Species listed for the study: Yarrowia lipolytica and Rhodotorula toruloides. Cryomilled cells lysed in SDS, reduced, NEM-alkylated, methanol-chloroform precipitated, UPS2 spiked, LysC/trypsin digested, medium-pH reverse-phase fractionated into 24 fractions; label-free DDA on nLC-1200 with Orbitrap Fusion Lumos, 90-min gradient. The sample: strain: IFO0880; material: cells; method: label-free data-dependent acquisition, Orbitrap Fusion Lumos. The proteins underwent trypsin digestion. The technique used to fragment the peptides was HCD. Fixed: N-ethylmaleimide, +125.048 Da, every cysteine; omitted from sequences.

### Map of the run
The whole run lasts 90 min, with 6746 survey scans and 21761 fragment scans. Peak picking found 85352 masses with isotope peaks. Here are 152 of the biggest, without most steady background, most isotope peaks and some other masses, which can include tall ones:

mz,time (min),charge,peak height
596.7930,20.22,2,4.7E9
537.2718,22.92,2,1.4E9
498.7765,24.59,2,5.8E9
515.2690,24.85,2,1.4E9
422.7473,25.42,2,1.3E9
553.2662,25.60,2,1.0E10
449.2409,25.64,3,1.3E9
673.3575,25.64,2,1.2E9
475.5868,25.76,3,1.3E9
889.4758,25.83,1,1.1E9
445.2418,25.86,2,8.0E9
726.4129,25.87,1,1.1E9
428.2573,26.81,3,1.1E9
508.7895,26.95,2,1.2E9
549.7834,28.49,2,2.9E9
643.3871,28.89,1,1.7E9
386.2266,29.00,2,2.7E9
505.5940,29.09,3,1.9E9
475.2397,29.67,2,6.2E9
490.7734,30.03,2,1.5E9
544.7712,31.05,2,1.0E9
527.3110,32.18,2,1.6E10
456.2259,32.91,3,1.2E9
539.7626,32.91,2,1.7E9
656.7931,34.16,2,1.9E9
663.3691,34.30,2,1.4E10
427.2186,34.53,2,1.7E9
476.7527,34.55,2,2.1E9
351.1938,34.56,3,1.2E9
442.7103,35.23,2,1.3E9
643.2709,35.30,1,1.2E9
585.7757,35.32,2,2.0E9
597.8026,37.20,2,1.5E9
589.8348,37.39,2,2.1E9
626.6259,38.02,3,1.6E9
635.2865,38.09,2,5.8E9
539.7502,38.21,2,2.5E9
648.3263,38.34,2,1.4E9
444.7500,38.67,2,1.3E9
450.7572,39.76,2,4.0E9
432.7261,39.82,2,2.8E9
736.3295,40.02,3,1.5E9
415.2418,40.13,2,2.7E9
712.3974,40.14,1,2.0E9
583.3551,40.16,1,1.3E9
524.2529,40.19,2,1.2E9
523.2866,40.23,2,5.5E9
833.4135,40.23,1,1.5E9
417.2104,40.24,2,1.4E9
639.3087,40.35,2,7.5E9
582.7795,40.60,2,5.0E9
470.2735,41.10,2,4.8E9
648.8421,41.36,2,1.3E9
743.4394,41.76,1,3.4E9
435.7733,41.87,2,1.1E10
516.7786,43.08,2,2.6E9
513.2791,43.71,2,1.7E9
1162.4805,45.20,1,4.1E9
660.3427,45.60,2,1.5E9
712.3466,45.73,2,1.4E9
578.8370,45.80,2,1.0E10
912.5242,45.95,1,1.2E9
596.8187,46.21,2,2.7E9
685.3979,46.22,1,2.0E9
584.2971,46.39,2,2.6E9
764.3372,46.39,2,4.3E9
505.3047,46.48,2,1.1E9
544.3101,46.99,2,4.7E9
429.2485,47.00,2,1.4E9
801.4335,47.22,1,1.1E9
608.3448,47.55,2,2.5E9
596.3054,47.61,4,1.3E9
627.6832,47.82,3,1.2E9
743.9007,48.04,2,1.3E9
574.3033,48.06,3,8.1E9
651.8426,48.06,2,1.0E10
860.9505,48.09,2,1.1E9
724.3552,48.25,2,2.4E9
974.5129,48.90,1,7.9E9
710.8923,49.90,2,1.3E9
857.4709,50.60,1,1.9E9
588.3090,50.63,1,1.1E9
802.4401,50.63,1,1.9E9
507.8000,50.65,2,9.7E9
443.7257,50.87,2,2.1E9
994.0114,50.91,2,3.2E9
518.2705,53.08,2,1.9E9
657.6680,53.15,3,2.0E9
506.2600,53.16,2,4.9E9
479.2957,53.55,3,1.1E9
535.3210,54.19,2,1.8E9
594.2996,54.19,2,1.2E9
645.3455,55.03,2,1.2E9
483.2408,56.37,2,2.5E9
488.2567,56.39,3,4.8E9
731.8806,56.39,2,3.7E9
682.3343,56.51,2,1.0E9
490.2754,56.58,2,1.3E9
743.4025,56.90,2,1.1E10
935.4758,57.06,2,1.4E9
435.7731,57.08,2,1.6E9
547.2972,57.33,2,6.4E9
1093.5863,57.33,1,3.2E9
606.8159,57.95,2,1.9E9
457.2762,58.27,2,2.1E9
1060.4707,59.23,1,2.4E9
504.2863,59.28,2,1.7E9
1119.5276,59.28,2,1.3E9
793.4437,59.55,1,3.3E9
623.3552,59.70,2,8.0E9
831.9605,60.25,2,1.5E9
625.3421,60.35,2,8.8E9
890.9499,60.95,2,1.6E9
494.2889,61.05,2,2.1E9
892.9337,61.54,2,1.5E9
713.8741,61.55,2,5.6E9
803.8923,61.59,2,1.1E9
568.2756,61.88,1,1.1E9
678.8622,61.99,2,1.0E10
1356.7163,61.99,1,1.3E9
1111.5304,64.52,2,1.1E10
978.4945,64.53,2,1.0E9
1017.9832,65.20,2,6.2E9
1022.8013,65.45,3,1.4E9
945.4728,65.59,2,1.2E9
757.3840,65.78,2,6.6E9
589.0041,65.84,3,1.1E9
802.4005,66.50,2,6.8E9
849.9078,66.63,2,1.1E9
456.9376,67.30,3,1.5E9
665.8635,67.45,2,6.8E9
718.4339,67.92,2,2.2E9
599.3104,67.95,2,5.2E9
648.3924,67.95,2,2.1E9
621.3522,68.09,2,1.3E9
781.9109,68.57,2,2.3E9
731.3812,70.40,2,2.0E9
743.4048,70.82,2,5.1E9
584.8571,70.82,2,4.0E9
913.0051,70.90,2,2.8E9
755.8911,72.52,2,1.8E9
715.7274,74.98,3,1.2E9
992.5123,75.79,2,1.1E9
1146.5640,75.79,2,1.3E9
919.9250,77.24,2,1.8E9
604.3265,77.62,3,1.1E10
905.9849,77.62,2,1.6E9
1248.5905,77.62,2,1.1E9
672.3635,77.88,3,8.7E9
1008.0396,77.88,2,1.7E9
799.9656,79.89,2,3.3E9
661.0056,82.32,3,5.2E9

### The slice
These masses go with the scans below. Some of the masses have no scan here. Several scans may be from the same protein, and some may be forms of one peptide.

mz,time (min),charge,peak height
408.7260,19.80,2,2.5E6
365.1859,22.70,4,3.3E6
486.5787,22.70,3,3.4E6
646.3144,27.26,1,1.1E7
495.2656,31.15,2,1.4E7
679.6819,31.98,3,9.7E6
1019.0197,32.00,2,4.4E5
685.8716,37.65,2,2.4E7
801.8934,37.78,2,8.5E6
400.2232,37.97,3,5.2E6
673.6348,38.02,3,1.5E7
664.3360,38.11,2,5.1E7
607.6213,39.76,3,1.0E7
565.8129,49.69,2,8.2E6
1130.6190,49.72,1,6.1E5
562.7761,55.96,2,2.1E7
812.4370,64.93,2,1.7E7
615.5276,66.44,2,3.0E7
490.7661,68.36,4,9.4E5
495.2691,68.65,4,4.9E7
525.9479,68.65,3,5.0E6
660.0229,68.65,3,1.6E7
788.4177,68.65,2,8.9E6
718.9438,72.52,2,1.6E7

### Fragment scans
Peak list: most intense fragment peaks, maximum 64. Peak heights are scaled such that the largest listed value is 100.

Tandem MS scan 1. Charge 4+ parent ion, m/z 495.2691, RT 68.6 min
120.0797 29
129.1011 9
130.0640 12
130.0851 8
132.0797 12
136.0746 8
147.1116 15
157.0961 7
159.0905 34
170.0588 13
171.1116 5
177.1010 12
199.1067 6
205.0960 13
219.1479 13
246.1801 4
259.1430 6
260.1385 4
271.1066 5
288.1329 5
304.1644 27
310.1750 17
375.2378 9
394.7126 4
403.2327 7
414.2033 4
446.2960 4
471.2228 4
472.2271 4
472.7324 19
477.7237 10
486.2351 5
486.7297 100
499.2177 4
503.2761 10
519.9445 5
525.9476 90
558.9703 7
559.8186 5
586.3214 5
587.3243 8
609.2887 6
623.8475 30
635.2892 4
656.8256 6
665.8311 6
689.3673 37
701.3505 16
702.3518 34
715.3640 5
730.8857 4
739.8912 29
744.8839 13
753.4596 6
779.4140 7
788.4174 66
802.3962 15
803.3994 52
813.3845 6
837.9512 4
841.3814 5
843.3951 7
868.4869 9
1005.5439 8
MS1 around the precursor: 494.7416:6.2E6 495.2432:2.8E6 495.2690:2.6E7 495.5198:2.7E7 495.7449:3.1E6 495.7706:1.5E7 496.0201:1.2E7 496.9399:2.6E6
Best match: VGFVPTMGALHDGHLSLVK (near certain)
Annotated peaks:
120.0797 29 Imm-F
129.1011 9 a2
130.0640 12 ?
130.0851 8 y1-NH3
132.0797 12 ?
136.0746 8 ?
147.1116 15 y1
157.0961 7 b2
159.0905 34 ?
170.0588 13 ?
171.1116 5 internal PT-CO
177.1010 12 internal GF-CO
199.1067 6 internal PT
205.0960 13 internal GF
219.1479 13 ?
246.1801 4 y2
259.1430 6 ?
260.1385 4 ?
271.1066 5 ?
288.1329 5 ?
304.1644 27 b3
310.1750 17 ?
375.2378 9 a4
394.7126 4 ?
403.2327 7 b4
414.2033 4 ?
446.2960 4 y4
471.2228 4 ?
472.2271 4 ?
472.7324 19 ?
477.7237 10 ?
486.2351 5 ?
486.7297 100 ?
499.2177 4 ?
503.2761 10 y9^2
519.9445 5 ?
525.9476 90 y15^3
558.9703 7 y16^3
559.8186 5 y10^2
586.3214 5 ?
587.3243 8 ?
609.2887 6 ?
623.8475 30 y12^2
635.2892 4 ?
656.8256 6 ?
665.8311 6 ?
689.3673 37 y13^2
701.3505 16 ?
702.3518 34 ?
715.3640 5 ?
730.8857 4 y14-H2O^2
739.8912 29 y14^2
744.8839 13 ?
753.4596 6 y7
779.4140 7 y15-H2O^2
788.4174 66 y15^2
802.3962 15 ?
803.3994 52 ?
813.3845 6 ?
837.9512 4 y16^2
841.3814 5 ?
843.3951 7 ?
868.4869 9 y8
1005.5439 8 y9

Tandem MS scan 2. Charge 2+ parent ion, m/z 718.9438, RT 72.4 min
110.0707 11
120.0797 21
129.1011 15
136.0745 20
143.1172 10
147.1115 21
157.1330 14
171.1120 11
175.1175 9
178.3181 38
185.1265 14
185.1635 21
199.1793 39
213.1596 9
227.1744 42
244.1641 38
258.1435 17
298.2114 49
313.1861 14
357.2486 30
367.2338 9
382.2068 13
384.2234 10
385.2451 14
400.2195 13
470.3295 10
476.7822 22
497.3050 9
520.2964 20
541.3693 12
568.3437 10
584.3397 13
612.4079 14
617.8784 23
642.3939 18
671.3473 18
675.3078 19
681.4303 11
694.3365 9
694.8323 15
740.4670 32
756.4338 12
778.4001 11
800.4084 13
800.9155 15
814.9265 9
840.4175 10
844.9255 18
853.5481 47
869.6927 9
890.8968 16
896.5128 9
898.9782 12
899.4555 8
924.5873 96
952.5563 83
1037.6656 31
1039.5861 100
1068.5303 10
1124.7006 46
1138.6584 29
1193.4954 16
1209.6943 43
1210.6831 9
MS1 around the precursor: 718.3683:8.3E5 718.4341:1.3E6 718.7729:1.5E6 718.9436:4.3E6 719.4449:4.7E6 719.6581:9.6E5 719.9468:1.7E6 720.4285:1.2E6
Best match: LAQSLAIQAAILPK (near certain)
Annotated peaks:
110.0707 11 ?
120.0797 21 ?
129.1011 15 y1-H2O
136.0745 20 ?
143.1172 10 ?
147.1115 21 y1
157.1330 14 a2
171.1120 11 ?
175.1175 9 ?
178.3181 38 ?
185.1265 14 b2
185.1635 21 ?
199.1793 39 ?
213.1596 9 ?
227.1744 42 ?
244.1641 38 y2
258.1435 17 ?
298.2114 49 internal LAI
313.1861 14 b3
357.2486 30 y3
367.2338 9 ?
382.2068 13 b4-H2O
384.2234 10 internal AIQA
385.2451 14 internal SLAI
400.2195 13 b4
470.3295 10 y4
476.7822 22 ?
497.3050 9 ?
520.2964 20 ?
541.3693 12 y5
568.3437 10 ?
584.3397 13 b6
612.4079 14 y6
617.8784 23 y12-H2O^2
642.3939 18 ?
671.3473 18 ?
675.3078 19 ?
681.4303 11 ?
694.3365 9 ?
694.8323 15 ?
740.4670 32 y7
756.4338 12 ?
778.4001 11 ?
800.4084 13 ?
800.9155 15 ?
814.9265 9 ?
840.4175 10 ?
844.9255 18 ?
853.5481 47 y8
869.6927 9 ?
890.8968 16 ?
896.5128 9 b9
898.9782 12 ?
899.4555 8 ?
924.5873 96 y9
952.5563 83 ?
1037.6656 31 y10
1039.5861 100 ?
1068.5303 10 ?
1124.7006 46 y11
1138.6584 29 ?
1193.4954 16 ?
1209.6943 43 ?
1210.6831 9 ?

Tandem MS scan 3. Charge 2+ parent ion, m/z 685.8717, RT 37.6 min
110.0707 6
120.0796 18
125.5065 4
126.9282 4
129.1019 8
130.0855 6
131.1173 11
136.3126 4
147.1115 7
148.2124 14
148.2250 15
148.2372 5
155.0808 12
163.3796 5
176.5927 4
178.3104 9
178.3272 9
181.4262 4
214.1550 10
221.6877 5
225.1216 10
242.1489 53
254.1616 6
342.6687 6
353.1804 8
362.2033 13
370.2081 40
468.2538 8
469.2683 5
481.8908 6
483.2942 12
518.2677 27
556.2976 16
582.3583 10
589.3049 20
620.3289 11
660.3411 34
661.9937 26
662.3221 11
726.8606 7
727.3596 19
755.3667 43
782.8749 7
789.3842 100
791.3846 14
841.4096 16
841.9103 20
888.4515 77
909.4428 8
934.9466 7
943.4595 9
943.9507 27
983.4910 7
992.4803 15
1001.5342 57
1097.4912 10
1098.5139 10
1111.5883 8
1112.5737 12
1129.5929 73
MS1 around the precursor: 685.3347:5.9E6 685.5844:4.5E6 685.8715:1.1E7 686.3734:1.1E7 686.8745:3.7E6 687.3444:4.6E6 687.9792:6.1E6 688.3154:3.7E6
Best match: LQQLVEAAGQGTR (near certain)
Annotated peaks:
110.0707 6 ?
120.0796 18 ?
125.5065 4 ?
126.9282 4 ?
129.1019 8 ?
130.0855 6 ?
131.1173 11 ?
136.3126 4 ?
147.1115 7 ?
148.2124 14 ?
148.2250 15 ?
148.2372 5 ?
155.0808 12 ?
163.3796 5 ?
176.5927 4 ?
178.3104 9 ?
178.3272 9 ?
181.4262 4 ?
214.1550 10 a2
221.6877 5 ?
225.1216 10 b2-NH3
242.1489 53 b2
254.1616 6 ?
342.6687 6 ?
353.1804 8 b3-NH3
362.2033 13 ?
370.2081 40 b3
468.2538 8 ?
469.2683 5 ?
481.8908 6 ?
483.2942 12 b4
518.2677 27 y5
556.2976 16 y11-H2O^2
582.3583 10 b5
589.3049 20 y6
620.3289 11 y12-H2O^2
660.3411 34 y7
661.9937 26 ?
662.3221 11 ?
726.8606 7 ?
727.3596 19 ?
755.3667 43 ?
782.8749 7 ?
789.3842 100 y8
791.3846 14 ?
841.4096 16 ?
841.9103 20 ?
888.4515 77 y9
909.4428 8 ?
934.9466 7 ?
943.4595 9 ?
943.9507 27 ?
983.4910 7 ?
992.4803 15 ?
1001.5342 57 y10
1097.4912 10 ?
1098.5139 10 ?
1111.5883 8 y11-H2O
1112.5737 12 y11-NH3
1129.5929 73 y11

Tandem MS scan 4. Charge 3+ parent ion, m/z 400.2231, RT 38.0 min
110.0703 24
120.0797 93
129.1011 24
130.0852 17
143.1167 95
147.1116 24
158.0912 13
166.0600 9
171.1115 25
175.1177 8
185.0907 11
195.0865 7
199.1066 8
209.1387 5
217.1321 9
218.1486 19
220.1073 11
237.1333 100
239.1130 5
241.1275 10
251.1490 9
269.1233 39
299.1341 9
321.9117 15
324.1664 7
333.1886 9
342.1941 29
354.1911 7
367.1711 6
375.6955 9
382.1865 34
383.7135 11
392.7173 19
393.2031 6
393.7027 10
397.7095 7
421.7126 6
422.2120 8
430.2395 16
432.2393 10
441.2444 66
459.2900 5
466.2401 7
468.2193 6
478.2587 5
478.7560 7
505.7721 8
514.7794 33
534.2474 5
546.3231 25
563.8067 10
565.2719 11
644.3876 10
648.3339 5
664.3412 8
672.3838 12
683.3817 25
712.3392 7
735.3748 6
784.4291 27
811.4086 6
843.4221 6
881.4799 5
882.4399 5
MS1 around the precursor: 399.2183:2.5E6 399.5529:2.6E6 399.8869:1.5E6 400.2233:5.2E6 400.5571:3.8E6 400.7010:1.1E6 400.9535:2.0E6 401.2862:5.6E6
Best match: GLFPTHSAAVAK (near certain)
Annotated peaks:
110.0703 24 Imm-H
120.0797 93 Imm-F
129.1011 24 y1-H2O
130.0852 17 y1-NH3
143.1167 95 a2
147.1116 24 y1
158.0912 13 ?
166.0600 9 ?
171.1115 25 b2
175.1177 8 ?
185.0907 11 ?
195.0865 7 ?
199.1066 8 internal PT
209.1387 5 ?
217.1321 9 ?
218.1486 19 y2
220.1073 11 ?
237.1333 100 ?
239.1130 5 internal TH
241.1275 10 ?
251.1490 9 ?
269.1233 39 ?
299.1341 9 ?
321.9117 15 ?
324.1664 7 ?
333.1886 9 y7-H2O^2
342.1941 29 y7^2
354.1911 7 ?
367.1711 6 internal HSAA
375.6955 9 ?
382.1865 34 ?
383.7135 11 y8-H2O^2
392.7173 19 y8^2
393.2031 6 ?
393.7027 10 ?
397.7095 7 ?
421.7126 6 ?
422.2120 8 ?
430.2395 16 ?
432.2393 10 y9-H2O^2
441.2444 66 y9^2
459.2900 5 y5
466.2401 7 ?
468.2193 6 ?
478.2587 5 ?
478.7560 7 ?
505.7721 8 y10-H2O^2
514.7794 33 y10^2
534.2474 5 ?
546.3231 25 y6
563.8067 10 ?
565.2719 11 internal PTHSAA
644.3876 10 ?
648.3339 5 ?
664.3412 8 ?
672.3838 12 ?
683.3817 25 y7
712.3392 7 ?
735.3748 6 ?
784.4291 27 y8
811.4086 6 b8
843.4221 6 ?
881.4799 5 y9
882.4399 5 b9

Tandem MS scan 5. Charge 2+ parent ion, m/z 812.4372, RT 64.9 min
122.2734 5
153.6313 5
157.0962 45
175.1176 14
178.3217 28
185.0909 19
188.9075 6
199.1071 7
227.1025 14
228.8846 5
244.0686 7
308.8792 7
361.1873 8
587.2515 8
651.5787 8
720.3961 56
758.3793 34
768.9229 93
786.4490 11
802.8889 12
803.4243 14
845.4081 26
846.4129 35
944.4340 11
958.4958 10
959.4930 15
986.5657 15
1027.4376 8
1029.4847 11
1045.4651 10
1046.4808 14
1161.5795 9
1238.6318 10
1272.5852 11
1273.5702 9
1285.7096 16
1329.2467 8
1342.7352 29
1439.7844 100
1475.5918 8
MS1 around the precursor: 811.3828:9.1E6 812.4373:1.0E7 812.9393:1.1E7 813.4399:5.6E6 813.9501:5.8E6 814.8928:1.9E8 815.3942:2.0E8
Best match: SPPGPTTSLGAIALGER (near certain)
Annotated peaks:
122.2734 5 ?
153.6313 5 ?
157.0962 45 a2
175.1176 14 y1
178.3217 28 ?
185.0909 19 b2
188.9075 6 ?
199.1071 7 internal PT
227.1025 14 ?
228.8846 5 ?
244.0686 7 ?
308.8792 7 ?
361.1873 8 y3
587.2515 8 ?
651.5787 8 ?
720.3961 56 y15^2
758.3793 34 ?
768.9229 93 y16^2
786.4490 11 y8
802.8889 12 ?
803.4243 14 parent-H2O^2
845.4081 26 ?
846.4129 35 ?
944.4340 11 ?
958.4958 10 ?
959.4930 15 ?
986.5657 15 y10
1027.4376 8 ?
1029.4847 11 ?
1045.4651 10 ?
1046.4808 14 ?
1161.5795 9 ?
1238.6318 10 ?
1272.5852 11 ?
1273.5702 9 ?
1285.7096 16 y13
1329.2467 8 ?
1342.7352 29 y14
1439.7844 100 y15
1475.5918 8 ?

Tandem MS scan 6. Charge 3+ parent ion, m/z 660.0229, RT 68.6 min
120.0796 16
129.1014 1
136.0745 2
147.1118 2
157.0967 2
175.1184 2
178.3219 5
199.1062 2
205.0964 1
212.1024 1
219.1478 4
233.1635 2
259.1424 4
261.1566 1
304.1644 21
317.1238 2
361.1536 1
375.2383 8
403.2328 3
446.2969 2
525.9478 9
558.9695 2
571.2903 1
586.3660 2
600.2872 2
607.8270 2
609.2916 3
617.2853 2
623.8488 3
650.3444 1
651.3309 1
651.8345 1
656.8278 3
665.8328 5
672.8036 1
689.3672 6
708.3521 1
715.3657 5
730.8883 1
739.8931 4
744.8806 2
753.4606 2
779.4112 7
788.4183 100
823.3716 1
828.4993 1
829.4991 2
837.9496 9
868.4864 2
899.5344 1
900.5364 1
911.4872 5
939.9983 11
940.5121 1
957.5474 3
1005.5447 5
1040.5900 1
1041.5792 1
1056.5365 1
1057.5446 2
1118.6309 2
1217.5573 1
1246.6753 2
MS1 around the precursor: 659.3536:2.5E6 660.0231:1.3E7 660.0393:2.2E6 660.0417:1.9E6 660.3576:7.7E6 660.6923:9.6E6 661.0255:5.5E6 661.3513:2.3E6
The same neutral mass as scan 1, in a different charge state and at about the same time. Recurring here: scan 1's y8, y9, y12^2, y13^2, y14^2, y15^2, y16^2 and y16^3.
Best match: VGFVPTMGALHDGHLSLVK (near certain)
Annotated peaks:
120.0796 16 Imm-F
129.1014 1 a2
136.0745 2 ?
147.1118 2 y1
157.0967 2 b2
175.1184 2 ?
178.3219 5 ?
199.1062 2 internal PT
205.0964 1 internal GF
212.1024 1 ?
219.1478 4 ?
233.1635 2 ?
259.1424 4 ?
261.1566 1 ?
304.1644 21 b3
317.1238 2 ?
361.1536 1 internal TMGA
375.2383 8 a4
403.2328 3 b4
446.2969 2 y4
525.9478 9 ?
558.9695 2 y16^3
571.2903 1 internal PTMGAL
586.3660 2 ?
600.2872 2 ?
607.8270 2 ?
609.2916 3 ?
617.2853 2 ?
623.8488 3 y12^2
650.3444 1 ?
651.3309 1 ?
651.8345 1 ?
656.8278 3 ?
665.8328 5 ?
672.8036 1 ?
689.3672 6 y13^2
708.3521 1 ?
715.3657 5 ?
730.8883 1 y14-H2O^2
739.8931 4 y14^2
744.8806 2 ?
753.4606 2 y7
779.4112 7 y15-H2O^2
788.4183 100 y15^2
823.3716 1 ?
828.4993 1 ?
829.4991 2 ?
837.9496 9 y16^2
868.4864 2 y8
899.5344 1 ?
900.5364 1 ?
911.4872 5 y17^2
939.9983 11 y18^2
940.5121 1 ?
957.5474 3 ?
1005.5447 5 y9
1040.5900 1 ?
1041.5792 1 ?
1056.5365 1 ?
1057.5446 2 ?
1118.6309 2 y10
1217.5573 1 ?
1246.6753 2 y12

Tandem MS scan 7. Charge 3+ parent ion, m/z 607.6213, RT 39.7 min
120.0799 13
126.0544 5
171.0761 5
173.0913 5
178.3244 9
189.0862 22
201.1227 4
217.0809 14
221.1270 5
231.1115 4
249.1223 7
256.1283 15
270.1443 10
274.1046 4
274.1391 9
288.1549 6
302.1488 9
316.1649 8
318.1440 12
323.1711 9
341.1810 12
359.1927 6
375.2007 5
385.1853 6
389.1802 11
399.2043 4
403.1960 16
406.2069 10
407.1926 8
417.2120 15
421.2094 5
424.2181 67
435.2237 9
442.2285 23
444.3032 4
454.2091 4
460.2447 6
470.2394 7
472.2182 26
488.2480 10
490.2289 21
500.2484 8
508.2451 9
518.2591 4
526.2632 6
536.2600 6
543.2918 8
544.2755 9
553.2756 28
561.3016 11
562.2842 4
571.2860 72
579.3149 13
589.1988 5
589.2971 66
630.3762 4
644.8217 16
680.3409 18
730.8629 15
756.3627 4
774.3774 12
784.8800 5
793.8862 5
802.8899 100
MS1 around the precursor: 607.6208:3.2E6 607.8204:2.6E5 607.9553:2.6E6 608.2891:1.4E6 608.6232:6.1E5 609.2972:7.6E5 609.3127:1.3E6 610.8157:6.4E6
Best match: SEGSTASQAAWDADLRR (very likely)
Annotated peaks:
120.0799 13 ?
126.0544 5 ?
171.0761 5 ?
173.0913 5 ?
178.3244 9 ?
189.0862 22 a2
201.1227 4 ?
217.0809 14 b2
221.1270 5 ?
231.1115 4 ?
249.1223 7 ?
256.1283 15 ?
270.1443 10 ?
274.1046 4 b3
274.1391 9 ?
288.1549 6 ?
302.1488 9 ?
316.1649 8 ?
318.1440 12 ?
323.1711 9 ?
341.1810 12 ?
359.1927 6 ?
375.2007 5 ?
385.1853 6 ?
389.1802 11 ?
399.2043 4 ?
403.1960 16 ?
406.2069 10 ?
407.1926 8 ?
417.2120 15 ?
421.2094 5 ?
424.2181 67 ?
435.2237 9 ?
442.2285 23 ?
444.3032 4 y3
454.2091 4 ?
460.2447 6 ?
470.2394 7 ?
472.2182 26 ?
488.2480 10 ?
490.2289 21 ?
500.2484 8 ?
508.2451 9 ?
518.2591 4 ?
526.2632 6 ?
536.2600 6 ?
543.2918 8 ?
544.2755 9 ?
553.2756 28 ?
561.3016 11 ?
562.2842 4 ?
571.2860 72 ?
579.3149 13 ?
589.1988 5 ?
589.2971 66 ?
630.3762 4 ?
644.8217 16 y11^2
680.3409 18 y12^2
730.8629 15 y13^2
756.3627 4 ?
774.3774 12 y14^2
784.8800 5 ?
793.8862 5 y15-H2O^2
802.8899 100 y15^2

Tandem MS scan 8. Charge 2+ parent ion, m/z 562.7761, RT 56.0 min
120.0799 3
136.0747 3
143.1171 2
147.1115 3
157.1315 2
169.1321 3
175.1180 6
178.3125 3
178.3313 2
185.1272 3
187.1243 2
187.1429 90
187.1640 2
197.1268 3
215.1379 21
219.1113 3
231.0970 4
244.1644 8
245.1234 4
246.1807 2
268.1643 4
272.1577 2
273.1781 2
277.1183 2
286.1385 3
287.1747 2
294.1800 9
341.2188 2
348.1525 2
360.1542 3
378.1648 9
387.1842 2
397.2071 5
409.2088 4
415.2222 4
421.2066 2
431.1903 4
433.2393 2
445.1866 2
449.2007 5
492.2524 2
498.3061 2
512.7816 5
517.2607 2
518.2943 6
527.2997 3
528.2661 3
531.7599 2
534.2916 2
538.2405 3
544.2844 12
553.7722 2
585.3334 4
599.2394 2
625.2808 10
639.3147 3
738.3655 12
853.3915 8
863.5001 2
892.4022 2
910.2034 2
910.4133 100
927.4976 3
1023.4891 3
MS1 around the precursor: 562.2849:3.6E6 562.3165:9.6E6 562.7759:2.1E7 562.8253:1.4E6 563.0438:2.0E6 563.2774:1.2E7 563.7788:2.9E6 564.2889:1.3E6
Best match: TLGDLSEDFK (near certain)
Annotated peaks:
120.0799 3 Imm-F
136.0747 3 ?
143.1171 2 ?
147.1115 3 y1
157.1315 2 ?
169.1321 3 ?
175.1180 6 ?
178.3125 3 ?
178.3313 2 ?
185.1272 3 ?
187.1243 2 ?
187.1429 90 a2
187.1640 2 ?
197.1268 3 b2-H2O
215.1379 21 b2
219.1113 3 ?
231.0970 4 ?
244.1644 8 a3
245.1234 4 ?
246.1807 2 ?
268.1643 4 ?
272.1577 2 b3
273.1781 2 ?
277.1183 2 ?
286.1385 3 internal LGD
287.1747 2 ?
294.1800 9 y2
341.2188 2 ?
348.1525 2 ?
360.1542 3 ?
378.1648 9 ?
387.1842 2 b4
397.2071 5 ?
409.2088 4 y3
415.2222 4 ?
421.2066 2 ?
431.1903 4 ?
433.2393 2 ?
445.1866 2 ?
449.2007 5 ?
492.2524 2 ?
498.3061 2 ?
512.7816 5 ?
517.2607 2 ?
518.2943 6 ?
527.2997 3 ?
528.2661 3 ?
531.7599 2 ?
534.2916 2 ?
538.2405 3 y4
544.2844 12 ?
553.7722 2 parent-H2O^2
585.3334 4 ?
599.2394 2 ?
625.2808 10 y5
639.3147 3 ?
738.3655 12 y6
853.3915 8 y7
863.5001 2 ?
892.4022 2 y8-H2O
910.2034 2 ?
910.4133 100 y8
927.4976 3 ?
1023.4891 3 y9

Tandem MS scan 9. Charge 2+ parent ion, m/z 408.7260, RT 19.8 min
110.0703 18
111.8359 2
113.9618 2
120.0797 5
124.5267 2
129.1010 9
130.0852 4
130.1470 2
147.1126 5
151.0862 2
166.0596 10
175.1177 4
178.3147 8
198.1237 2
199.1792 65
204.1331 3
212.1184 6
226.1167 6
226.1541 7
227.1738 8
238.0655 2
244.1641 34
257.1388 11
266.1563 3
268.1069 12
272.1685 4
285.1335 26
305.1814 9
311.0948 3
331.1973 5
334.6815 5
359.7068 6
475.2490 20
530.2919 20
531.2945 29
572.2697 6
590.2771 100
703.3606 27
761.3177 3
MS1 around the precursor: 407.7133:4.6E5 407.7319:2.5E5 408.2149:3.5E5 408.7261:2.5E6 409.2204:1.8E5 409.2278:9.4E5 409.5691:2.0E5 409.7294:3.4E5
Best match: LIDGSSPK (near certain)
Annotated peaks:
110.0703 18 ?
111.8359 2 ?
113.9618 2 ?
120.0797 5 ?
124.5267 2 ?
129.1010 9 y1-H2O
130.0852 4 y1-NH3
130.1470 2 ?
147.1126 5 y1
151.0862 2 ?
166.0596 10 ?
175.1177 4 ?
178.3147 8 ?
198.1237 2 ?
199.1792 65 a2
204.1331 3 ?
212.1184 6 ?
226.1167 6 ?
226.1541 7 y2-H2O
227.1738 8 b2
238.0655 2 ?
244.1641 34 y2
257.1388 11 ?
266.1563 3 ?
268.1069 12 ?
272.1685 4 ?
285.1335 26 ?
305.1814 9 ?
311.0948 3 ?
331.1973 5 y3
334.6815 5 ?
359.7068 6 ?
475.2490 20 y5
530.2919 20 ?
531.2945 29 ?
572.2697 6 y6-H2O
590.2771 100 y6
703.3606 27 y7
761.3177 3 ?

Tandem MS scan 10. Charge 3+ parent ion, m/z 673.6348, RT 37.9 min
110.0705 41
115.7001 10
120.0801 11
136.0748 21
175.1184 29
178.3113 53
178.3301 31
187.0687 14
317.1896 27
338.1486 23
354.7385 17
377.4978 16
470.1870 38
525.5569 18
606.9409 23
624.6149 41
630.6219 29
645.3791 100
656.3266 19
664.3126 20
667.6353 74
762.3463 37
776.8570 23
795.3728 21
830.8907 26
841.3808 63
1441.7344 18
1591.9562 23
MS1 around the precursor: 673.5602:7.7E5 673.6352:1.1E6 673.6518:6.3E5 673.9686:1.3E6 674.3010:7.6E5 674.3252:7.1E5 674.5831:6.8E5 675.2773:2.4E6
Best match: unknown

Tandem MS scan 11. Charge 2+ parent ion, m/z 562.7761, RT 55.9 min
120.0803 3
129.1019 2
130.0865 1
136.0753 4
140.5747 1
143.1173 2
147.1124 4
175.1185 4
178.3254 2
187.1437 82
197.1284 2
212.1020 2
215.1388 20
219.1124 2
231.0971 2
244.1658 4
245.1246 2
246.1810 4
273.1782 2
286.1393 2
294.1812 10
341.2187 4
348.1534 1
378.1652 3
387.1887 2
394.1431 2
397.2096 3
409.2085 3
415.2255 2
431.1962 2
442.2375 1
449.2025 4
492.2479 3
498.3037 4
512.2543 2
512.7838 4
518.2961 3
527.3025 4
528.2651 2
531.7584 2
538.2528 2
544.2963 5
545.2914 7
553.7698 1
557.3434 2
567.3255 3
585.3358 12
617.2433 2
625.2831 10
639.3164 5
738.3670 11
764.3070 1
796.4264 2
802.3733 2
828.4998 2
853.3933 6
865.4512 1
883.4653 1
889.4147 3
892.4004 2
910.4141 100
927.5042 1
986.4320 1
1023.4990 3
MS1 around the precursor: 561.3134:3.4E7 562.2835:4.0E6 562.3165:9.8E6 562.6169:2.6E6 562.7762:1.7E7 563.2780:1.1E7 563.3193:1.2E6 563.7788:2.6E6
Same precursor as scan 8 and at about the same time. The peaks in common include that scan's y2, y3, y4, y5, y6, y7, y8 and y9.
Best match: TLGDLSEDFK (near certain)
Annotated peaks:
120.0803 3 Imm-F
129.1019 2 y1-H2O
130.0865 1 y1-NH3
136.0753 4 ?
140.5747 1 ?
143.1173 2 ?
147.1124 4 y1
175.1185 4 ?
178.3254 2 ?
187.1437 82 a2
197.1284 2 b2-H2O
212.1020 2 ?
215.1388 20 b2
219.1124 2 ?
231.0971 2 ?
244.1658 4 a3
245.1246 2 ?
246.1810 4 ?
273.1782 2 ?
286.1393 2 internal LGD
294.1812 10 y2
341.2187 4 ?
348.1534 1 ?
378.1652 3 ?
387.1887 2 b4
394.1431 2 ?
397.2096 3 ?
409.2085 3 y3
415.2255 2 ?
431.1962 2 ?
442.2375 1 ?
449.2025 4 ?
492.2479 3 ?
498.3037 4 ?
512.2543 2 y9^2
512.7838 4 ?
518.2961 3 ?
527.3025 4 ?
528.2651 2 ?
531.7584 2 ?
538.2528 2 y4
544.2963 5 ?
545.2914 7 ?
553.7698 1 parent-H2O^2
557.3434 2 ?
567.3255 3 ?
585.3358 12 ?
617.2433 2 ?
625.2831 10 y5
639.3164 5 ?
738.3670 11 y6
764.3070 1 ?
796.4264 2 ?
802.3733 2 ?
828.4998 2 ?
853.3933 6 y7
865.4512 1 ?
883.4653 1 ?
889.4147 3 ?
892.4004 2 y8-H2O
910.4141 100 y8
927.5042 1 ?
986.4320 1 ?
1023.4990 3 y9

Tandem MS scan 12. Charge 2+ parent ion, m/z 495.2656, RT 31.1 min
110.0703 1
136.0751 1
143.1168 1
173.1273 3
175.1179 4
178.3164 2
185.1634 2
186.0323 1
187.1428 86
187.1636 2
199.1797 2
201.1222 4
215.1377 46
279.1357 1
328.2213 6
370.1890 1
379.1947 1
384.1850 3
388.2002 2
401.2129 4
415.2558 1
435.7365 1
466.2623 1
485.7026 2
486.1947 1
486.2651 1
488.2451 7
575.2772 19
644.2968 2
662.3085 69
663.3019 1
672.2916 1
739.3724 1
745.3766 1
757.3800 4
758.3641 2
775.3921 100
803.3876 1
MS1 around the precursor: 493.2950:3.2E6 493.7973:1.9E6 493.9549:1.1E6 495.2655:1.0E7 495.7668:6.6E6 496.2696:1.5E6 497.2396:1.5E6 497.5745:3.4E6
Best match: TLLSSSPER (near certain)
Annotated peaks:
110.0703 1 ?
136.0751 1 ?
143.1168 1 ?
173.1273 3 internal LS-CO
175.1179 4 y1
178.3164 2 ?
185.1634 2 ?
186.0323 1 ?
187.1428 86 a2
187.1636 2 ?
199.1797 2 ?
201.1222 4 internal LS
215.1377 46 b2
279.1357 1 y5-H2O^2
328.2213 6 b3
370.1890 1 ?
379.1947 1 y7-H2O^2
384.1850 3 y3-NH3
388.2002 2 y7^2
401.2129 4 y3
415.2558 1 b4
435.7365 1 y8-H2O^2
466.2623 1 ?
485.7026 2 ?
486.1947 1 ?
486.2651 1 parent-H2O^2
488.2451 7 y4
575.2772 19 y5
644.2968 2 y6-H2O
662.3085 69 y6
663.3019 1 ?
672.2916 1 ?
739.3724 1 ?
745.3766 1 ?
757.3800 4 y7-H2O
758.3641 2 y7-NH3
775.3921 100 y7
803.3876 1 ?

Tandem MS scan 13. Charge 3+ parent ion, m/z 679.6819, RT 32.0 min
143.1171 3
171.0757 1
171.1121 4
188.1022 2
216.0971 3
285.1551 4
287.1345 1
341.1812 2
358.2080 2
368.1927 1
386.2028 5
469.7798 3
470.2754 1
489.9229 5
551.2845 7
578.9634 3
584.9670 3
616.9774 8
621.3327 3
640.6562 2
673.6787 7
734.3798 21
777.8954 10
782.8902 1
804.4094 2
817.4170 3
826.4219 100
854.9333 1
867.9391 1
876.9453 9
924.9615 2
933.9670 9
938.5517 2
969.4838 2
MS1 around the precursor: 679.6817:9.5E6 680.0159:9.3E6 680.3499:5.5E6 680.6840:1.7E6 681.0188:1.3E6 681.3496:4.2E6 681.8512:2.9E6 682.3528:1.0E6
Best match: VANTPSPETSDAVAARPTPR (very likely)
Annotated peaks:
143.1171 3 a2
171.0757 1 ?
171.1121 4 b2
188.1022 2 internal NT-CO
216.0971 3 internal NT
285.1551 4 b3
287.1345 1 internal ANT
341.1812 2 ?
358.2080 2 a4
368.1927 1 b4-H2O
386.2028 5 b4
469.7798 3 y9^2
470.2754 1 y4
489.9229 5 ?
551.2845 7 ?
578.9634 3 ?
584.9670 3 y17^3
616.9774 8 ?
621.3327 3 y12^2
640.6562 2 ?
673.6787 7 parent-H2O^3
734.3798 21 y14^2
777.8954 10 y15^2
782.8902 1 ?
804.4094 2 ?
817.4170 3 y16-H2O^2
826.4219 100 y16^2
854.9333 1 ?
867.9391 1 y17-H2O^2
876.9453 9 y17^2
924.9615 2 y18-H2O^2
933.9670 9 y18^2
938.5517 2 y9
969.4838 2 y19^2

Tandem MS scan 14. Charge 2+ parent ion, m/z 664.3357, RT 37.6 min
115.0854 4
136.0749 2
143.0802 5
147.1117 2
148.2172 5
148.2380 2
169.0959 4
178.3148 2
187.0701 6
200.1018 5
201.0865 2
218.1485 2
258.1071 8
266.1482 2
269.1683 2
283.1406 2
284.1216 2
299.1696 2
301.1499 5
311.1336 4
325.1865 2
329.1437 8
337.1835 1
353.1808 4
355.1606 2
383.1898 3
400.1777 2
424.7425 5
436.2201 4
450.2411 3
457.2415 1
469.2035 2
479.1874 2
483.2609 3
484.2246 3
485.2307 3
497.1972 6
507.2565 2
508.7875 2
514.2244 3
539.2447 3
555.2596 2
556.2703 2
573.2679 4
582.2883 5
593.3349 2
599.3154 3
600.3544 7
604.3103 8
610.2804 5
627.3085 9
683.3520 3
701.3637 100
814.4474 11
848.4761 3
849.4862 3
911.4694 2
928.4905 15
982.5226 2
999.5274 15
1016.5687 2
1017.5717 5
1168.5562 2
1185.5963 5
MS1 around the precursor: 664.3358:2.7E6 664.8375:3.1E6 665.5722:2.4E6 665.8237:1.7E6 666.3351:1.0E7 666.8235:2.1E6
Best match: AAGEANLPPASMAK (near certain)
Annotated peaks:
115.0854 4 a2
136.0749 2 ?
143.0802 5 b2
147.1117 2 y1
148.2172 5 ?
148.2380 2 ?
169.0959 4 internal PA
178.3148 2 ?
187.0701 6 internal GE
200.1018 5 b3
201.0865 2 internal EA
218.1485 2 y2
258.1071 8 internal AGE
266.1482 2 internal PPA
269.1683 2 ?
283.1406 2 ?
284.1216 2 ?
299.1696 2 internal ANL
301.1499 5 a4
311.1336 4 b4-H2O
325.1865 2 internal NLP
329.1437 8 b4
337.1835 1 ?
353.1808 4 internal PPAS
355.1606 2 ?
383.1898 3 ?
400.1777 2 b5
424.7425 5 ?
436.2201 4 y4
450.2411 3 ?
457.2415 1 ?
469.2035 2 ?
479.1874 2 ?
483.2609 3 ?
484.2246 3 ?
485.2307 3 ?
497.1972 6 b6-NH3
507.2565 2 y5
508.7875 2 ?
514.2244 3 b6
539.2447 3 ?
555.2596 2 internal PPASMA
556.2703 2 y11-NH3^2
573.2679 4 ?
582.2883 5 ?
593.3349 2 ?
599.3154 3 a7
600.3544 7 ?
604.3103 8 y6
610.2804 5 b7-NH3
627.3085 9 b7
683.3520 3 y7-H2O
701.3637 100 y7
814.4474 11 y8
848.4761 3 ?
849.4862 3 ?
911.4694 2 y9-NH3
928.4905 15 y9
982.5226 2 ?
999.5274 15 y10
1016.5687 2 ?
1017.5717 5 ?
1168.5562 2 y12-NH3
1185.5963 5 y12

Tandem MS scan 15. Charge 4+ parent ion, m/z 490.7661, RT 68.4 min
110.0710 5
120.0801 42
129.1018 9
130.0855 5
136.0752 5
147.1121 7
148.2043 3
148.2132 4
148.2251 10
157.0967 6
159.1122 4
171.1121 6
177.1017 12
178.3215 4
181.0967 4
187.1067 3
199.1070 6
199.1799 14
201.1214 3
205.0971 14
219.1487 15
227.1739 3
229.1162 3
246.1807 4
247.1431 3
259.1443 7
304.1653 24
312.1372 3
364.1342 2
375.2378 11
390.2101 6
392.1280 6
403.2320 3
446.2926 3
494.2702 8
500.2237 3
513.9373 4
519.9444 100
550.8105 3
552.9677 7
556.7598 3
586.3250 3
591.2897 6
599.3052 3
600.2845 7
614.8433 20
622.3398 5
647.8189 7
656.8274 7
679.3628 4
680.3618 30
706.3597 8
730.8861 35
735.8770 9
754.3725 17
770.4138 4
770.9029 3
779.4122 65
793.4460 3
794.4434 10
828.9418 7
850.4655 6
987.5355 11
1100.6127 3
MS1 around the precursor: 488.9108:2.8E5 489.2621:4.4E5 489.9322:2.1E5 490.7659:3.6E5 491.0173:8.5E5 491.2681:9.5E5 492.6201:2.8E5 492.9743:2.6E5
Relative to scan 6, the neutral mass is about 18.01 Da lighter. The peaks in common include that scan's b2, b3, b4, y1 and y4. Moved by the same mass, divided by the ion's charge: that scan's y8 to 850.47, y9 to 987.54, y10 to 1100.61, y12^2 to 614.84, y13^2 to 680.36.
Best match: VGFVPTMGALHD[-18.0106]GHLSLVK (likely) or VGFVPTMGALHDGHLS[-18.0106]LVK (long shot)
Localization is not certain.
Annotated peaks, assuming the first:
110.0710 5 Imm-H
120.0801 42 Imm-F
129.1018 9 a2
130.0855 5 y1-NH3
136.0752 5 ?
147.1121 7 y1
148.2043 3 ?
148.2132 4 ?
148.2251 10 ?
157.0967 6 b2
159.1122 4 ?
171.1121 6 internal PT-CO
177.1017 12 internal GF-CO
178.3215 4 ?
181.0967 4 internal PT-H2O
187.1067 3 ?
199.1070 6 internal PT
199.1799 14 ?
201.1214 3 internal LS
205.0971 14 internal GF
219.1487 15 internal FV-CO
227.1739 3 ?
229.1162 3 ?
246.1807 4 y2
247.1431 3 internal FV
259.1443 7 ?
304.1653 24 b3
312.1372 3 ?
364.1342 2 ?
375.2378 11 a4
390.2101 6 ?
392.1280 6 ?
403.2320 3 b4
446.2926 3 y4
494.2702 8 y9^2
500.2237 3 ?
513.9373 4 ?
519.9444 100 y15^3
550.8105 3 y10^2
552.9677 7 y16^3
556.7598 3 ?
586.3250 3 y11^2
591.2897 6 ?
599.3052 3 ?
600.2845 7 ?
614.8433 20 y12^2
622.3398 5 ?
647.8189 7 ?
656.8274 7 ?
679.3628 4 ?
680.3618 30 y13^2
706.3597 8 ?
730.8861 35 y14^2
735.8770 9 ?
754.3725 17 ?
770.4138 4 y15-H2O^2
770.9029 3 y15-NH3^2
779.4122 65 y15^2
793.4460 3 ?
794.4434 10 ?
828.9418 7 y16^2
850.4655 6 y8
987.5355 11 y9
1100.6127 3 y10

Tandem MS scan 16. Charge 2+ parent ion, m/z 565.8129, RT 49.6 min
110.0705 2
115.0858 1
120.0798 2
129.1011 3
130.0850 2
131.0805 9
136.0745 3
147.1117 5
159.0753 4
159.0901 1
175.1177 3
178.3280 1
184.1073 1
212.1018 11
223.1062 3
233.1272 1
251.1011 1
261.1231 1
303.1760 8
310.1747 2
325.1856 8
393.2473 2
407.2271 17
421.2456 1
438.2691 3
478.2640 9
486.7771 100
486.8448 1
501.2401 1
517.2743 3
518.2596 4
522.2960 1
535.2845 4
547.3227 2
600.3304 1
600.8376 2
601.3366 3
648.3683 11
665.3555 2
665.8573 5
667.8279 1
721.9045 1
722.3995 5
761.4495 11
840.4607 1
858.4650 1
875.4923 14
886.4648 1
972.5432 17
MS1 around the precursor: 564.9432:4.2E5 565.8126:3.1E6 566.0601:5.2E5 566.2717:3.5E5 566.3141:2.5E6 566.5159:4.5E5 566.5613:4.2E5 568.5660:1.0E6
Best match: SAPNLLQPYK (near certain)
Annotated peaks:
110.0705 2 ?
115.0858 1 ?
120.0798 2 ?
129.1011 3 y1-H2O
130.0850 2 y1-NH3
131.0805 9 a2
136.0745 3 Imm-Y
147.1117 5 y1
159.0753 4 b2
159.0901 1 ?
175.1177 3 ?
178.3280 1 ?
184.1073 1 internal PN-CO
212.1018 11 internal PN
223.1062 3 ?
233.1272 1 internal PY-CO
251.1011 1 ?
261.1231 1 internal PY
303.1760 8 ?
310.1747 2 y2
325.1856 8 internal PNL
393.2473 2 ?
407.2271 17 y3
421.2456 1 ?
438.2691 3 internal PNLL
478.2640 9 y8-NH3^2
486.7771 100 y8^2
486.8448 1 ?
501.2401 1 ?
517.2743 3 y4-H2O
518.2596 4 y4-NH3
522.2960 1 y9^2
535.2845 4 y4
547.3227 2 ?
600.3304 1 ?
600.8376 2 ?
601.3366 3 ?
648.3683 11 y5
665.3555 2 ?
665.8573 5 ?
667.8279 1 ?
721.9045 1 ?
722.3995 5 ?
761.4495 11 y6
840.4607 1 ?
858.4650 1 y7-NH3
875.4923 14 y7
886.4648 1 ?
972.5432 17 y8

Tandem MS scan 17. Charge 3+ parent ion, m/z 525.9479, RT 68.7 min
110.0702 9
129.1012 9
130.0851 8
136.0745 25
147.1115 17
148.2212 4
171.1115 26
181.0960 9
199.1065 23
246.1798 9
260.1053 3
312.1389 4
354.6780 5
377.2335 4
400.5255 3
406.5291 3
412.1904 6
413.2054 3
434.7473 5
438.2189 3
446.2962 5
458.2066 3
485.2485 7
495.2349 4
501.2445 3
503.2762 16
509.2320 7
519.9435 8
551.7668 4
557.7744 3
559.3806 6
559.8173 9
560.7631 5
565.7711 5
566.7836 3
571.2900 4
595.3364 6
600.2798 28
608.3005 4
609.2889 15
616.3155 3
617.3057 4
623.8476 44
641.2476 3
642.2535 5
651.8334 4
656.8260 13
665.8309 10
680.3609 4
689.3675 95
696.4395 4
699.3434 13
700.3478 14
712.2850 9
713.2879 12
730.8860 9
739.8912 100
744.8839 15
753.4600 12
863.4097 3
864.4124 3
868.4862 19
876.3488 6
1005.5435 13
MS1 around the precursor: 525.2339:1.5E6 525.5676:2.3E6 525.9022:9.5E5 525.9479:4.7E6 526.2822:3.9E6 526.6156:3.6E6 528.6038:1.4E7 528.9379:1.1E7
Relative to scan 6, this peptide measures about 402.23 Da lighter. The two peak together, so the shorter may have broken off the longer in the ion source. Recurring here: scan 6's y1, y4, y7, y8, y9, y12^2, y13^2 and y14^2.
Best match: PTMGALHDGHLSLVK (near certain)
Annotated peaks:
110.0702 9 Imm-H
129.1012 9 y1-H2O
130.0851 8 y1-NH3
136.0745 25 ?
147.1115 17 y1
148.2212 4 ?
171.1115 26 a2
181.0960 9 b2-H2O
199.1065 23 b2
246.1798 9 y2
260.1053 3 internal MGA
312.1389 4 b3-H2O
354.6780 5 b7^2
377.2335 4 y7^2
400.5255 3 ?
406.5291 3 ?
412.1904 6 b8^2
413.2054 3 ?
434.7473 5 y8^2
438.2189 3 ?
446.2962 5 y4
458.2066 3 b5
485.2485 7 ?
495.2349 4 ?
501.2445 3 ?
503.2762 16 y9^2
509.2320 7 b10^2
519.9435 8 parent-H2O^3
551.7668 4 ?
557.7744 3 ?
559.3806 6 y5
559.8173 9 y10^2
560.7631 5 ?
565.7711 5 b11^2
566.7836 3 ?
571.2900 4 b6
595.3364 6 y11^2
600.2798 28 b12-H2O^2
608.3005 4 ?
609.2889 15 b12^2
616.3155 3 ?
617.3057 4 ?
623.8476 44 y12^2
641.2476 3 ?
642.2535 5 ?
651.8334 4 ?
656.8260 13 b13-H2O^2
665.8309 10 b13^2
680.3609 4 y13-H2O^2
689.3675 95 y13^2
696.4395 4 y6
699.3434 13 ?
700.3478 14 ?
712.2850 9 ?
713.2879 12 ?
730.8860 9 y14-H2O^2
739.8912 100 y14^2
744.8839 15 ?
753.4600 12 y7
863.4097 3 ?
864.4124 3 ?
868.4862 19 y8
876.3488 6 ?
1005.5435 13 y9

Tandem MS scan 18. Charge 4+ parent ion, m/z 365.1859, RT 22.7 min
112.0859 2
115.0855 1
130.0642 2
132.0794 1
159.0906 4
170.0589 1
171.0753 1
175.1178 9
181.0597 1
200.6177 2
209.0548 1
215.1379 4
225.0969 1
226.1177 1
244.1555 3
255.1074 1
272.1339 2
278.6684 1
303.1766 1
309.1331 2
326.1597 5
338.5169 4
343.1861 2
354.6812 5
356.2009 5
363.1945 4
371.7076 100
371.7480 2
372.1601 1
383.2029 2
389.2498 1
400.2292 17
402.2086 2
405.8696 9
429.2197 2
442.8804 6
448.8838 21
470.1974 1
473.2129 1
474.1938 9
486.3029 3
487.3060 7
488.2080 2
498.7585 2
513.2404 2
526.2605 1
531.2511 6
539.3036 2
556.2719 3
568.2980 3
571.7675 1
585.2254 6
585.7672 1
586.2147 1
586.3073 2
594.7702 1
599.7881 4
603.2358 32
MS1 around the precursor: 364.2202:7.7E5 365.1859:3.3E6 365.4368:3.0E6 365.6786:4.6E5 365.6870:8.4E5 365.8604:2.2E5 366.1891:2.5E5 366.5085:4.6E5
Best match: IESDRDWRPQR (near certain)
Annotated peaks:
112.0859 2 Imm-R-NH3
115.0855 1 ?
130.0642 2 ?
132.0794 1 ?
159.0906 4 Imm-W
170.0589 1 ?
171.0753 1 ?
175.1178 9 y1
181.0597 1 ?
200.6177 2 y3^2
209.0548 1 ?
215.1379 4 a2
225.0969 1 ?
226.1177 1 internal PQ
244.1555 3 ?
255.1074 1 ?
272.1339 2 internal DR
278.6684 1 y4^2
303.1766 1 y2
309.1331 2 ?
326.1597 5 ?
338.5169 4 y7^3
343.1861 2 internal WR
354.6812 5 ?
356.2009 5 ?
363.1945 4 y5-NH3^2
371.7076 100 y5^2
371.7480 2 ?
372.1601 1 ?
383.2029 2 y3-NH3
389.2498 1 ?
400.2292 17 y3
402.2086 2 ?
405.8696 9 y9^3
429.2197 2 y6^2
442.8804 6 ?
448.8838 21 y10^3
470.1974 1 ?
473.2129 1 ?
474.1938 9 internal SDRD
486.3029 3 ?
487.3060 7 ?
488.2080 2 internal ESDR
498.7585 2 y7-NH3^2
513.2404 2 ?
526.2605 1 ?
531.2511 6 ?
539.3036 2 y4-NH3
556.2719 3 y8-NH3^2
568.2980 3 internal WRPQ
571.7675 1 ?
585.2254 6 ?
585.7672 1 ?
586.2147 1 ?
586.3073 2 ?
594.7702 1 ?
599.7881 4 y9-NH3^2
603.2358 32 ?

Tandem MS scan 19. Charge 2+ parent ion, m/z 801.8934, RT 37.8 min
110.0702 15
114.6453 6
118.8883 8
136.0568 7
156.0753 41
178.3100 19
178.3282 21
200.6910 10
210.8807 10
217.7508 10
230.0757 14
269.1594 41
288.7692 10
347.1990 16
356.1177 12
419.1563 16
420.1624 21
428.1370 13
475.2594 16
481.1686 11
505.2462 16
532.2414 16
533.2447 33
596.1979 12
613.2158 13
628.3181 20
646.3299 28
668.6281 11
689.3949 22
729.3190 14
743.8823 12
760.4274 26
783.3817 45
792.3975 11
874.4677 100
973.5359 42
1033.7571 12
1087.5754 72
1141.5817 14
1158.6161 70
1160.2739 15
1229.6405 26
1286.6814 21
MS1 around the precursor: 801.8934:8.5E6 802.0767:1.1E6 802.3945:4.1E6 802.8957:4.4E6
Best match: DNSGAANVNATLQTAR (near certain)
Annotated peaks:
110.0702 15 ?
114.6453 6 ?
118.8883 8 ?
136.0568 7 ?
156.0753 41 ?
178.3100 19 ?
178.3282 21 ?
200.6910 10 ?
210.8807 10 ?
217.7508 10 ?
230.0757 14 b2
269.1594 41 ?
288.7692 10 ?
347.1990 16 y3
356.1177 12 b4-H2O
419.1563 16 ?
420.1624 21 ?
428.1370 13 b5-NH3
475.2594 16 y4
481.1686 11 ?
505.2462 16 ?
532.2414 16 ?
533.2447 33 ?
596.1979 12 ?
613.2158 13 b7-NH3
628.3181 20 ?
646.3299 28 ?
668.6281 11 ?
689.3949 22 y6
729.3190 14 b8
743.8823 12 ?
760.4274 26 y7
783.3817 45 ?
792.3975 11 ?
874.4677 100 y8
973.5359 42 y9
1033.7571 12 ?
1087.5754 72 y10
1141.5817 14 y11-NH3
1158.6161 70 y11
1160.2739 15 ?
1229.6405 26 y12
1286.6814 21 y13

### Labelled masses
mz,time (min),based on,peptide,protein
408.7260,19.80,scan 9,LIDGSSPK,DNA mismatch repair protein (A0A511KB66)
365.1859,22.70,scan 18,IESDRDWRPQR,aminodeoxychorismate synthase (A0A2T0AC74)
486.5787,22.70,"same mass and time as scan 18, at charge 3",IESDRDWRPQR,aminodeoxychorismate synthase (A0A2T0AC74)
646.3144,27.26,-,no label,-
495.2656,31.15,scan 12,TLLSSSPER,aminodeoxychorismate synthase (A0A2T0AC74)
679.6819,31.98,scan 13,VANTPSPETSDAVAARPTPR,BTB domain-containing protein (A0A0K3CP01)
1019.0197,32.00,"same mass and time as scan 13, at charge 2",VANTPSPETSDAVAARPTPR,BTB domain-containing protein (A0A0K3CP01)
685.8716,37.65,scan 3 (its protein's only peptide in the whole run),LQQLVEAAGQGTR,KRI1-like family C-terminal-domain containing protein (A0A0K3CK79) (rests on one peptide)
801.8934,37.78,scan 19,DNSGAANVNATLQTAR,BTB domain-containing protein (A0A0K3CP01)
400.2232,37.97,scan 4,GLFPTHSAAVAK,Actin binding protein (A0A2T0AFC2)
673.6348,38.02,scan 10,no label,-
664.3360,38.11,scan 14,AAGEANLPPASMAK,Actin binding protein (A0A2T0AFC2)
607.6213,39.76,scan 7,SEGSTASQAAWDADLRR,BTB domain-containing protein (A0A0K3CP01)
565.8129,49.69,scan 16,SAPNLLQPYK,Actin binding protein (A0A2T0AFC2)
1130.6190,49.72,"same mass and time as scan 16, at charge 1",SAPNLLQPYK,Actin binding protein (A0A2T0AFC2)
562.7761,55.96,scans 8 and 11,TLGDLSEDFK,DNA mismatch repair protein (A0A511KB66)
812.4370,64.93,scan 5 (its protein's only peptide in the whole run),SPPGPTTSLGAIALGER,Chromatin modification-related protein (A0A511KKF5) (rests on one peptide)
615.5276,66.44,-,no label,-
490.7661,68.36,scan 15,VGFVPTMGALHD[-18.0106]GHLSLVK (site uncertain),Pantoate--beta-alanine ligase (A0A061BKE1)
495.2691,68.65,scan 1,VGFVPTMGALHDGHLSLVK,Pantoate--beta-alanine ligase (A0A061BKE1)
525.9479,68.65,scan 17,PTMGALHDGHLSLVK,Pantoate--beta-alanine ligase (A0A061BKE1)
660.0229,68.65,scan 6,VGFVPTMGALHDGHLSLVK,Pantoate--beta-alanine ligase (A0A061BKE1)
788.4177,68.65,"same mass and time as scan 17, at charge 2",PTMGALHDGHLSLVK,Pantoate--beta-alanine ligase (A0A061BKE1)
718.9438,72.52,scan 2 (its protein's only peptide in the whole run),LAQSLAIQAAILPK,AarF domain-containing kinase (A0A511K9Y4) (rests on one peptide)

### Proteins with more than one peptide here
- Scans 1, 6, 15 and 17: 2 peptides of Pantoate--beta-alanine ligase (RHTO0S_17e02872g, A0A061BKE1). These scans cover residues 33-51 of its 335 residues.
- Scans 4, 14 and 16: 3 peptides of Actin binding protein (AAT19DRAFT_12129, A0A2T0AFC2). These scans cover residues 7-16, 97-108 and 333-346 of its 651 residues.
- Scans 7, 13 and 19: 3 peptides of BTB domain-containing protein (FGENESH: predicted gene_9.113, A0A0K3CP01). These scans cover residues 6-22, 107-122 and 609-628 of its 941 residues.
- Scans 8, 9 and 11: 2 peptides of DNA mismatch repair protein (Rt10032_c03g1616, A0A511KB66). These scans cover residues 764-773 and 1151-1158 of its 1254 residues.
- Scans 12 and 18: 2 peptides of aminodeoxychorismate synthase (AAT19DRAFT_13669, A0A2T0AC74). These scans cover residues 282-292 and 571-579 of its 776 residues.